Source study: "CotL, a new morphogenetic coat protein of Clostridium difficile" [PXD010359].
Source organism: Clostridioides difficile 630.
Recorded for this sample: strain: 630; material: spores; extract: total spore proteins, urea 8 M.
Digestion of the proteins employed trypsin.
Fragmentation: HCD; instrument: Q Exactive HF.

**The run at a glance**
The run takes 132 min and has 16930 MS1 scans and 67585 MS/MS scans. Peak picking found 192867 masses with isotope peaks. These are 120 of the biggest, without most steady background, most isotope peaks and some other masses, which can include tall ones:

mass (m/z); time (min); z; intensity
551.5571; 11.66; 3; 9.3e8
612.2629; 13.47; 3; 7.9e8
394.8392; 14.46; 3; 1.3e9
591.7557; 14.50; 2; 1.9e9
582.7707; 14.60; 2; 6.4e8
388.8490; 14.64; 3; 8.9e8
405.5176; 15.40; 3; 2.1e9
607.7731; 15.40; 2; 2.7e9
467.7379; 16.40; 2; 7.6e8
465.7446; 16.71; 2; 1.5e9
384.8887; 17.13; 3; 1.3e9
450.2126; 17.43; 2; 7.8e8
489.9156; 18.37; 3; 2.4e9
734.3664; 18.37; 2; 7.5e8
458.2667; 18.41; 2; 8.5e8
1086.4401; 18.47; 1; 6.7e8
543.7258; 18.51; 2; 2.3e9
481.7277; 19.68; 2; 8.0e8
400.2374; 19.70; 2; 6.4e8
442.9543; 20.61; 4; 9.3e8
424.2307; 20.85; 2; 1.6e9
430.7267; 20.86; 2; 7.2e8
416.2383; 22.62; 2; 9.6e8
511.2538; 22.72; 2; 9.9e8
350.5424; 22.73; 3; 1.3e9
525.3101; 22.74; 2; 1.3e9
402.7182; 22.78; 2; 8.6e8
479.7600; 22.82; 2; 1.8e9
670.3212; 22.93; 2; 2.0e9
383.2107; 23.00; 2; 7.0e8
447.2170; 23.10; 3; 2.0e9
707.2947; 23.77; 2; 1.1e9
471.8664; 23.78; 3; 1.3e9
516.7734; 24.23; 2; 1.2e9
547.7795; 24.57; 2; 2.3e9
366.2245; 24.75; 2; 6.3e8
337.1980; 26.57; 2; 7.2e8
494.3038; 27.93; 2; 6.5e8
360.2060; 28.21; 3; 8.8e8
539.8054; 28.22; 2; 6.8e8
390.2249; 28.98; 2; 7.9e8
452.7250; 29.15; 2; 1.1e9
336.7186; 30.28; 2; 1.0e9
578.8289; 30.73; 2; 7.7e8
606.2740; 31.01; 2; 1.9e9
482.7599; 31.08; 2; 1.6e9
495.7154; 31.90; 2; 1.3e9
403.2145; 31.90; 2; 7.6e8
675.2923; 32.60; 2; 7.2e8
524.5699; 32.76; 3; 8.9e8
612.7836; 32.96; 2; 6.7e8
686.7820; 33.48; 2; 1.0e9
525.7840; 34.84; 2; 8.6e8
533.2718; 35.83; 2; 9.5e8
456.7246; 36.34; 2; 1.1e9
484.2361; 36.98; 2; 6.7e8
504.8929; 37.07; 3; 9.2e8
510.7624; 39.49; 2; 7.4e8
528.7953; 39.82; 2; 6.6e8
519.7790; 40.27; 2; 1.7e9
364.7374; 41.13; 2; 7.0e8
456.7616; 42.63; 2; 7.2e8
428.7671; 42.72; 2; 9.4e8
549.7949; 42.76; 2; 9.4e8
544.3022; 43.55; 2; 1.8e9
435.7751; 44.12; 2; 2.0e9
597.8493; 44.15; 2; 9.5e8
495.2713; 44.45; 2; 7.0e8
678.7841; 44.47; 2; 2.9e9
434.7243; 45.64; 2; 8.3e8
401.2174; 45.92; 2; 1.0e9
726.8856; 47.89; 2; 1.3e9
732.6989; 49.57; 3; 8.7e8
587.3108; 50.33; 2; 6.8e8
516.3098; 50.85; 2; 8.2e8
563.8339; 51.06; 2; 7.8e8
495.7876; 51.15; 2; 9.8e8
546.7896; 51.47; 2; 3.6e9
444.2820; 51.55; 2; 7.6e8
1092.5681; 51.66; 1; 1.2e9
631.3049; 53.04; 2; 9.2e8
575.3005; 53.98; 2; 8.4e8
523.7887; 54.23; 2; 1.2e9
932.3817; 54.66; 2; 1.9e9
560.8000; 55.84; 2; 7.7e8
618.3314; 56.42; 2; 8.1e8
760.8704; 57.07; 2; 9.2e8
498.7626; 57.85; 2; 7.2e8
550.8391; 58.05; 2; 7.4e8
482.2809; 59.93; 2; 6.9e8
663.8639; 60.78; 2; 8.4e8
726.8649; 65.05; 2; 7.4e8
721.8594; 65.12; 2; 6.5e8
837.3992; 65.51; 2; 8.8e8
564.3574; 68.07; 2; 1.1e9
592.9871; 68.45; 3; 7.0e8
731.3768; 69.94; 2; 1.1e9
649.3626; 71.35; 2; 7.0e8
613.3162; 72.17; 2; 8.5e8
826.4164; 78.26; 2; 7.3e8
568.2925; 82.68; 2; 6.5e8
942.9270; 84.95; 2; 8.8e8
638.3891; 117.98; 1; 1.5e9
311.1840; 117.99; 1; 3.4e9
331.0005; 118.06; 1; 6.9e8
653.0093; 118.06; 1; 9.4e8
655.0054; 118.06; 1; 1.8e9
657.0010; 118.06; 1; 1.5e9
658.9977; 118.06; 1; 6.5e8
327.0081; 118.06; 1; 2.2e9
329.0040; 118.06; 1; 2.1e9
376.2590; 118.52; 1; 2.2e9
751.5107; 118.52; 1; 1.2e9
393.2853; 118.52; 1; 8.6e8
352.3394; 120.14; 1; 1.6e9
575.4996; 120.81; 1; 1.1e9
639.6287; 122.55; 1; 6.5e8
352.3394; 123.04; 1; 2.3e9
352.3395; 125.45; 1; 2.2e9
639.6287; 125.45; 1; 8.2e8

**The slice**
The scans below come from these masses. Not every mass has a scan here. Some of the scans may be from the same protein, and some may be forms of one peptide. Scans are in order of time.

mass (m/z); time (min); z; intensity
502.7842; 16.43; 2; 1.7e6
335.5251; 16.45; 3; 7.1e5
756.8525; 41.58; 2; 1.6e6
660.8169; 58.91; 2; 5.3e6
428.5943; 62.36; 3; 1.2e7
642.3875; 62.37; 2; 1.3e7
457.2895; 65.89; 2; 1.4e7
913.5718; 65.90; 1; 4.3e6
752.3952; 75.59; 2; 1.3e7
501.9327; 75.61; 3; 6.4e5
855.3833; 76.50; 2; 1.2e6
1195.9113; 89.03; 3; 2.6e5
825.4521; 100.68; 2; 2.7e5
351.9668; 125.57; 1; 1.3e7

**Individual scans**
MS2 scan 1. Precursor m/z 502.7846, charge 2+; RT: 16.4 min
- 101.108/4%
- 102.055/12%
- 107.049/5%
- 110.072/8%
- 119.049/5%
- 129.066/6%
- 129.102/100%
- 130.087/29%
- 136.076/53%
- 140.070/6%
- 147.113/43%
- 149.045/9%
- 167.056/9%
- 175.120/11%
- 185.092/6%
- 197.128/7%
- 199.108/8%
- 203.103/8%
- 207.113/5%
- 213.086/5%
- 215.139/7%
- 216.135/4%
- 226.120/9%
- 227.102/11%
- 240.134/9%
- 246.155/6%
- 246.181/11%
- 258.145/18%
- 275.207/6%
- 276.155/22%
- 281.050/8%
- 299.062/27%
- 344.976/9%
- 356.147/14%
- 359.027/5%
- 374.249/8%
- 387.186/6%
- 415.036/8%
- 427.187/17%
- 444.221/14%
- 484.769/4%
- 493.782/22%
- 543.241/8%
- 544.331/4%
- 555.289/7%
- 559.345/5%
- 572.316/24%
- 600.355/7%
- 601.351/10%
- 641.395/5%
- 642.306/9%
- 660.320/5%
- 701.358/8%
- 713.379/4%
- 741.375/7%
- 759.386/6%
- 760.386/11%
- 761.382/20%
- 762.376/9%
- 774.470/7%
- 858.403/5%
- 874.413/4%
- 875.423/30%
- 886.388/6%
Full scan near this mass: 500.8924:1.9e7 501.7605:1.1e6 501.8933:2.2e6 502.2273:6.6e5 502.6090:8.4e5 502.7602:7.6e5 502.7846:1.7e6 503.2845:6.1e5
Best match: ETSKDVVVK
Chance of being right: 0.99
Source protein: Uncharacterized protein (CD630_23740, Q185P7)
Identified fragments: 101.11 -> imm. K; 102.06 -> a1; 129.10 -> y1-H2O; 130.09 -> y1-NH3; 147.11 -> y1; 203.10 -> a2; 213.09 -> b2-H2O; 246.18 -> y2; 493.78 -> prec-H2O++; 543.24 -> b5-H2O; 559.35 -> y5; 642.31 -> b6-H2O; 660.32 -> b6; 741.38 -> b7-H2O; 759.39 -> b7; 774.47 -> y7

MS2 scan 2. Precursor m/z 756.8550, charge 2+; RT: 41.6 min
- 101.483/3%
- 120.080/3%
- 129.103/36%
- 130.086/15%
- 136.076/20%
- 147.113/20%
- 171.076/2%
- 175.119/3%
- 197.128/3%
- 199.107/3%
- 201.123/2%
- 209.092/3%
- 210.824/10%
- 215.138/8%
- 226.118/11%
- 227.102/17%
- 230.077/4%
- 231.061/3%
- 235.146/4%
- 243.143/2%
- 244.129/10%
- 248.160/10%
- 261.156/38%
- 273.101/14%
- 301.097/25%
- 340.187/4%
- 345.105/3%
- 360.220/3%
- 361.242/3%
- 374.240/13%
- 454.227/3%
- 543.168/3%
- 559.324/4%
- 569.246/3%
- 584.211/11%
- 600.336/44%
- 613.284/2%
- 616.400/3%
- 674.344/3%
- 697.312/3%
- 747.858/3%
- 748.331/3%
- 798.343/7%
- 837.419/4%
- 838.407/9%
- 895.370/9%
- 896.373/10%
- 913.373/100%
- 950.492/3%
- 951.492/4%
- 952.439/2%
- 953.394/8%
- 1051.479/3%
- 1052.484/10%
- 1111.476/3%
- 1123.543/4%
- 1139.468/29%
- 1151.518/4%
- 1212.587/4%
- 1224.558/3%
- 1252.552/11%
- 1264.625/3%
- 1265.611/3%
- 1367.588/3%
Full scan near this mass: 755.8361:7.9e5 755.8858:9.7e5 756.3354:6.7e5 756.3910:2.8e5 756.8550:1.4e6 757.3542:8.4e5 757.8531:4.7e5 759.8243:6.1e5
Best match: no confident match

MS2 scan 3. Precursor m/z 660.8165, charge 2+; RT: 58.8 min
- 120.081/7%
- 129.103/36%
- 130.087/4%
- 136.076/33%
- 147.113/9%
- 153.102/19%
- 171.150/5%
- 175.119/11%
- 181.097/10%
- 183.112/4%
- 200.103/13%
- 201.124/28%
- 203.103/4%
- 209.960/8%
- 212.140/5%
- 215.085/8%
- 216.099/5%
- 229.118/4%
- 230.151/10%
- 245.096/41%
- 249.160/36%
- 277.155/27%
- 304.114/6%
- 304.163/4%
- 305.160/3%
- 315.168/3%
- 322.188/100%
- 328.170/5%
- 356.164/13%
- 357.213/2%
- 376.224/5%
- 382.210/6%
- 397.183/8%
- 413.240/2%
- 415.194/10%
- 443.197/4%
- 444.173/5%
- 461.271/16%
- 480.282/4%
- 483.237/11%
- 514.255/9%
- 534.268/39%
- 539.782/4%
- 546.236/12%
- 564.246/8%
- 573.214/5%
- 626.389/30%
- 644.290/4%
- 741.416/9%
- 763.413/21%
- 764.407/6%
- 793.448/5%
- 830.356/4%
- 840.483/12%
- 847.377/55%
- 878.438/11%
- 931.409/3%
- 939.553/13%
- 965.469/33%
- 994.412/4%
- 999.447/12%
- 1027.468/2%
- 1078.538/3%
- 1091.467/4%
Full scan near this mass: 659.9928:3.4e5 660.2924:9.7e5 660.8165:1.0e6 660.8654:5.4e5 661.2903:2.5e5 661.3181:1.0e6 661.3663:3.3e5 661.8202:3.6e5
Best match: C[Pyro-carbamidomethyl]VISDTKPDFR
Chance of being right: 0.75
Alternatives: another sequence or form (confidence 0.25)
Source protein: Uncharacterized protein (CD630_23740, Q185P7), if the peptide is right
Identified fragments: 120.08 -> imm. F; 175.12 -> y1; 215.09 -> a2; 304.11 -> SDT internal; 305.16 -> y2-NH3; 322.19 -> y2; 328.17 -> a3; 356.16 -> b3; 382.21 -> y6++; 443.20 -> b4; 483.24 -> y8++; 534.27 -> y4; 539.78 -> y9++; 763.41 -> y6; 878.44 -> y7; 965.47 -> y8; 999.45 -> b9

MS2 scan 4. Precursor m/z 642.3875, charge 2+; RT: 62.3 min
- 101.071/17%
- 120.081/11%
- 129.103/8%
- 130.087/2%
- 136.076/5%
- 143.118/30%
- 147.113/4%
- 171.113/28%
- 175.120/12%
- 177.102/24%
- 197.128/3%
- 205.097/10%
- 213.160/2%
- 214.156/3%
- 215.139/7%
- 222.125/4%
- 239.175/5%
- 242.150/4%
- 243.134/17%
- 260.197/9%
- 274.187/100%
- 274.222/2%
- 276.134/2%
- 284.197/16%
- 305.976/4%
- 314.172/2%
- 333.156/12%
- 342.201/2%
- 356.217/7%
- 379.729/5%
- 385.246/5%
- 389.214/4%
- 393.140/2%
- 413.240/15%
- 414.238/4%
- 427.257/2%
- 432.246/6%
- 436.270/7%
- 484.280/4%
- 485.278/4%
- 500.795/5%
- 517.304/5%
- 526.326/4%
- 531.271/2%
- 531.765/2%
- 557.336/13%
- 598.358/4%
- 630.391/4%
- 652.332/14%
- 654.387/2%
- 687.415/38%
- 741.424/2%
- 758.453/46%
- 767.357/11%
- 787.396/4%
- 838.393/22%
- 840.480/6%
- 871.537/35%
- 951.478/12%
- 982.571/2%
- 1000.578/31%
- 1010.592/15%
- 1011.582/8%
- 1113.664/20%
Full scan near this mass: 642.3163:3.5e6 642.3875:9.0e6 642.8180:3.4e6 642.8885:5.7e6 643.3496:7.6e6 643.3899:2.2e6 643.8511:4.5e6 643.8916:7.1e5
Best match: AVLELAGLKDVR
Chance of being right: 0.99
Source protein: Small ribosomal subunit protein uS5 (rpsE, Q18CH3)
Identified fragments: 143.12 -> a2; 171.11 -> b2; 175.12 -> y1; 213.16 -> VL internal; 215.14 -> LE-CO internal; 242.15 -> LAG internal; 243.13 -> LE internal; 274.19 -> y2; 284.20 -> b3; 314.17 -> ELA internal; 342.20 -> VLE internal; 356.22 -> LEL internal; 379.73 -> y7++; 385.25 -> a4; 389.21 -> y3; 413.24 -> b4; 414.24 -> GLKD internal; 427.26 -> LELA internal; 436.27 -> y8++; 500.80 -> y9++; 517.30 -> y4; 526.33 -> b5; 557.34 -> y10++; 598.36 -> y11-NH3++; 630.39 -> y5; 654.39 -> b7; 687.42 -> y6; 741.42 -> y7-NH3; 758.45 -> y7; 871.54 -> y8; 982.57 -> y9-H2O; 1000.58 -> y9; 1010.59 -> b10; 1113.66 -> y10

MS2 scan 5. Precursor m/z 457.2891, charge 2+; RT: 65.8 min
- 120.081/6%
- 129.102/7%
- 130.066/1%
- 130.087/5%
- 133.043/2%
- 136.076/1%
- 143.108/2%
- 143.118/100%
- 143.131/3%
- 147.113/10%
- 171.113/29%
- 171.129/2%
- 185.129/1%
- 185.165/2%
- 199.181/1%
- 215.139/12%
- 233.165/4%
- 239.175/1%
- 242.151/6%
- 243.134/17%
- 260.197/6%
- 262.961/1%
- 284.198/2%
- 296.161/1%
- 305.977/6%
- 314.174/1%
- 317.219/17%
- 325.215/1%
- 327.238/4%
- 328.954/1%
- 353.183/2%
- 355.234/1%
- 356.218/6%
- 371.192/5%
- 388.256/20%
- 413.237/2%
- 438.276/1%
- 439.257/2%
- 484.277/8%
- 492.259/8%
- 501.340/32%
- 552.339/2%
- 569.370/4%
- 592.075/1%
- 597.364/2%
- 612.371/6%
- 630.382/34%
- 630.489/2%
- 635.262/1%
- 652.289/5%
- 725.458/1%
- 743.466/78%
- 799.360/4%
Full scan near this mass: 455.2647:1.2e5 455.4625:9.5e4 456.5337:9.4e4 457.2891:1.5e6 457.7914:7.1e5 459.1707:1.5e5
Compared with scan 4, the neutral mass is about 370.20 Da lighter. Shared peaks include scan 4's b2, b3 and b4. Shifted by that mass: scan 4's y4 to 147.11 (y1 here), y5 to 260.20 (y2 here), y6 to 317.22 (y3 here), y7 to 388.26 (y4 here), y8 to 501.34 (y5 here).
Best match: AVLELAGLK
Chance of being right: 0.99
Source protein: Small ribosomal subunit protein uS5 (rpsE, Q18CH3)
Identified fragments: 129.10 -> y1-H2O; 130.09 -> y1-NH3; 143.12 -> a2; 147.11 -> y1; 171.11 -> b2; 185.13 -> LA internal; 215.14 -> LE-CO internal; 242.15 -> LAG internal; 243.13 -> LE internal; 260.20 -> y2; 284.20 -> b3; 296.16 -> ELA-H2O internal; 314.17 -> ELA internal; 317.22 -> y3; 355.23 -> LAGL internal; 356.22 -> LEL internal; 371.19 -> ELAG internal; 388.26 -> y4; 413.24 -> b4; 501.34 -> y5; 569.37 -> a6; 597.36 -> b6; 612.37 -> y6-H2O; 630.38 -> y6; 725.46 -> y7-H2O; 743.47 -> y7

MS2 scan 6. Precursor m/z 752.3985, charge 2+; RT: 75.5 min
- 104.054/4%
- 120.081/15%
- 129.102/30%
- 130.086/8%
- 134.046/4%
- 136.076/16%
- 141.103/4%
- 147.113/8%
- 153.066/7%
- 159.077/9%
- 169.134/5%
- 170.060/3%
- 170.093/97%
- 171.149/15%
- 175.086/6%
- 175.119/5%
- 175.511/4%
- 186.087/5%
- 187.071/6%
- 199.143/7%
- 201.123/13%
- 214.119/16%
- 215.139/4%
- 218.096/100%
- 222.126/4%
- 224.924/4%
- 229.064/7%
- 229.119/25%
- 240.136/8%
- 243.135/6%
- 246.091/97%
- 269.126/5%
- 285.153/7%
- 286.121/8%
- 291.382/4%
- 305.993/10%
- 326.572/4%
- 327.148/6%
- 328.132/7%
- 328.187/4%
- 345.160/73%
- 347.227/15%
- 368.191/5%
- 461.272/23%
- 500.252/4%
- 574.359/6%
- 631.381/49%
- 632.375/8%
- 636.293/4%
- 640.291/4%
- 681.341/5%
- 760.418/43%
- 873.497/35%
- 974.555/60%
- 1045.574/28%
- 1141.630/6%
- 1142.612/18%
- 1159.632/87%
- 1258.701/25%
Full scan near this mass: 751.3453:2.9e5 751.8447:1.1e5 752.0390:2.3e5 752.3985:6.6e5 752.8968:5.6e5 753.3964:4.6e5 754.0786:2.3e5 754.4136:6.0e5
Best match: NMVNATIEGLNSLK
Chance of being right: 0.99
Source protein: Small ribosomal subunit protein uS5 (rpsE, Q18CH3)
Identified fragments: 104.05 -> imm. M; 129.10 -> y1-H2O; 130.09 -> y1-NH3; 147.11 -> y1; 159.08 -> EG-CO internal; 186.09 -> NA internal; 187.07 -> EG internal; 201.12 -> SL internal; 214.12 -> VN internal; 215.14 -> TI internal; 218.10 -> a2; 229.06 -> b2-NH3; 243.14 -> IE internal; 246.09 -> b2; 327.15 -> b3-H2O; 328.13 -> b3-NH3; 345.16 -> b3; 347.23 -> y3; 461.27 -> y4; 574.36 -> y5; 631.38 -> y6; 760.42 -> y7; 873.50 -> y8; 974.56 -> y9; 1045.57 -> y10; 1141.63 -> y11-H2O; 1142.61 -> y11-NH3; 1159.63 -> y11; 1258.70 -> y12

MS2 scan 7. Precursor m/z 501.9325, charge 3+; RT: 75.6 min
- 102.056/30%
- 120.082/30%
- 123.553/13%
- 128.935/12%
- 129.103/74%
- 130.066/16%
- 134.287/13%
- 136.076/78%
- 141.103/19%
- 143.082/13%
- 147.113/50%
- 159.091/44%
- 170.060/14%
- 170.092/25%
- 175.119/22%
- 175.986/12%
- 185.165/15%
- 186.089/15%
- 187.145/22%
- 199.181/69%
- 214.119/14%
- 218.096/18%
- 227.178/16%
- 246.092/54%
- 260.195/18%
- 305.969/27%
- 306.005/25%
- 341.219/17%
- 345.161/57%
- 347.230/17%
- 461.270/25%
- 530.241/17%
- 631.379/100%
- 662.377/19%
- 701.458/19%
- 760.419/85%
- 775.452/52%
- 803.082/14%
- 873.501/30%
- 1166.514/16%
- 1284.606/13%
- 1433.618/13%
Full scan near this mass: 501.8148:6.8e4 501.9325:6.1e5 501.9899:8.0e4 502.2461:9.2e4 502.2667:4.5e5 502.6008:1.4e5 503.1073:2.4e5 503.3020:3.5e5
Same neutral mass as scan 6, in a different charge state and at about the same time. The peaks in common include that scan's b2, b3, y1, y3, y4, y6, y7 and y8.
Best match: NMVNATIEGLNSLK
Chance of being right: 0.99
Source protein: Small ribosomal subunit protein uS5 (rpsE, Q18CH3)
Identified fragments: 102.06 -> imm. E; 129.10 -> y1-H2O; 147.11 -> y1; 218.10 -> a2; 246.09 -> b2; 260.20 -> y2; 345.16 -> b3; 347.23 -> y3; 461.27 -> y4; 530.24 -> b5; 631.38 -> y6; 760.42 -> y7; 873.50 -> y8

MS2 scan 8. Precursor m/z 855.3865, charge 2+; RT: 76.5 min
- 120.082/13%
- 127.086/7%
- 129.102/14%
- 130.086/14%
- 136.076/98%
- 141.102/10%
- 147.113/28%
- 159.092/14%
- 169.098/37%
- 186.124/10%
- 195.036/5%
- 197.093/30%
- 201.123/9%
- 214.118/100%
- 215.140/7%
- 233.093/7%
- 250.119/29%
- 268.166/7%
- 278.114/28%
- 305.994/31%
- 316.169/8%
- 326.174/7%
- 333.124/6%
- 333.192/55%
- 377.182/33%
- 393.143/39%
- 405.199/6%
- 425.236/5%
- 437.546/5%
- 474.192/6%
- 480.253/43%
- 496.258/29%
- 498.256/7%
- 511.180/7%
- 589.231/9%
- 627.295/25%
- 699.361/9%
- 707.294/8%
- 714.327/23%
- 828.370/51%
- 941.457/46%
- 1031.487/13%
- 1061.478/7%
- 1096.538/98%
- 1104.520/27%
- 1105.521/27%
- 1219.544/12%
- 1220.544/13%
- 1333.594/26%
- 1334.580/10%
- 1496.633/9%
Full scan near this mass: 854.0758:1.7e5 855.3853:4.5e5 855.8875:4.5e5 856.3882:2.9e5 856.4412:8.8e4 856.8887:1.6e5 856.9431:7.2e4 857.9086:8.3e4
Best match: VNYNDYINSMYWK
Chance of being right: 0.99
Source protein: Uncharacterized protein (CD630_23740, Q185P7)
Identified fragments: 129.10 -> y1-H2O; 130.09 -> y1-NH3; 136.08 -> imm. Y; 147.11 -> y1; 159.09 -> imm. W; 186.12 -> a2; 197.09 -> b2-NH3; 214.12 -> b2; 250.12 -> NY-CO internal; 278.11 -> NY internal; 316.17 -> y2-NH3; 333.12 -> NSM internal; 333.19 -> y2; 377.18 -> b3; 393.14 -> YND internal; 496.26 -> y3; 627.30 -> y4; 714.33 -> y5; 828.37 -> y6; 941.46 -> y7; 1104.52 -> y8; 1105.52 -> y8 M+1; 1219.54 -> y9; 1220.54 -> y9 M+1; 1333.59 -> y10

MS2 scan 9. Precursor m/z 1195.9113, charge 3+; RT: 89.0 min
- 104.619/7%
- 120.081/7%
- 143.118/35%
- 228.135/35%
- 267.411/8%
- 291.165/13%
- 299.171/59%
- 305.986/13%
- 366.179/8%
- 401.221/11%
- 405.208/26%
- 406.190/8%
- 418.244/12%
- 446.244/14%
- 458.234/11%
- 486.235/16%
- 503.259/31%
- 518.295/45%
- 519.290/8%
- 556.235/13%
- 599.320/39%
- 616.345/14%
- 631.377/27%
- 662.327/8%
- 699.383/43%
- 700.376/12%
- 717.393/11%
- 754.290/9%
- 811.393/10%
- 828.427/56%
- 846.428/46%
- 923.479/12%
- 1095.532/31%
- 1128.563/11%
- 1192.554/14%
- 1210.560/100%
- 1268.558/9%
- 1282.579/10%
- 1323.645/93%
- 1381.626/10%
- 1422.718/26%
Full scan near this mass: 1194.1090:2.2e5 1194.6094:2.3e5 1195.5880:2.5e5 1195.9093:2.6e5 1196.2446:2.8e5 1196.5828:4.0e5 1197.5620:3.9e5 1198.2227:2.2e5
Best match: not identified

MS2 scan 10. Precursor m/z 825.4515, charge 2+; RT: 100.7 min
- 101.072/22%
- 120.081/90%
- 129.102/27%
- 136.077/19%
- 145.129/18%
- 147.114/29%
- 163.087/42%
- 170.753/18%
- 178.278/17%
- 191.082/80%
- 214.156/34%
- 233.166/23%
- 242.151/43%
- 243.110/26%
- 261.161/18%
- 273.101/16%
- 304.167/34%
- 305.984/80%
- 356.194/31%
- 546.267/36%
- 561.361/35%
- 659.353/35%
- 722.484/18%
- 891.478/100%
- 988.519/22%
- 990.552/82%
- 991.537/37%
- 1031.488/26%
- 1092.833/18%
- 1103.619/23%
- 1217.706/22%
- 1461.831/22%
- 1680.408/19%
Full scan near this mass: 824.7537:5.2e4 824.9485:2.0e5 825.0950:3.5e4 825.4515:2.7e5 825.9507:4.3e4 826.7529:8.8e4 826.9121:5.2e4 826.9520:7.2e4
Best match: no reliable match

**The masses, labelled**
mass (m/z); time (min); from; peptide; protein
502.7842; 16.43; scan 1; ETSKDVVVK; Uncharacterized protein (Q185P7)
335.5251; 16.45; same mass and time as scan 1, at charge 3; ETSKDVVVK; Uncharacterized protein (Q185P7)
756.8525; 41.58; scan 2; unknown; -
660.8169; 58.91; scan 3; C[Pyro-carbamidomethyl]VISDTKPDFR (uncertain); Uncharacterized protein (Q185P7), if the peptide is right
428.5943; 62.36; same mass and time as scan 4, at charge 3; AVLELAGLKDVR; rpsE
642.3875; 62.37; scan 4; AVLELAGLKDVR; rpsE
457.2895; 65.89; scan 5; AVLELAGLK; rpsE
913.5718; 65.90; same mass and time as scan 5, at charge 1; AVLELAGLK; rpsE
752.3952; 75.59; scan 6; NMVNATIEGLNSLK; rpsE
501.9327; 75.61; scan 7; NMVNATIEGLNSLK; rpsE
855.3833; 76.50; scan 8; VNYNDYINSMYWK; Uncharacterized protein (Q185P7)
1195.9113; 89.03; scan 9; unknown; -
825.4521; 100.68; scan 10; unknown; -
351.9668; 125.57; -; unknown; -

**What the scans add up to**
- Scans 1 and 8: 2 peptides of Uncharacterized protein (CD630_23740, Q185P7). These scans cover residues 80-92 and 127-135 of its 142 residues. Scan 3 may belong here too.
- Scans 4, 5, 6 and 7: 3 peptides of Small ribosomal subunit protein uS5 (rpsE, Q18CH3). These scans cover residues 116-127 and 138-151 of its 169 residues.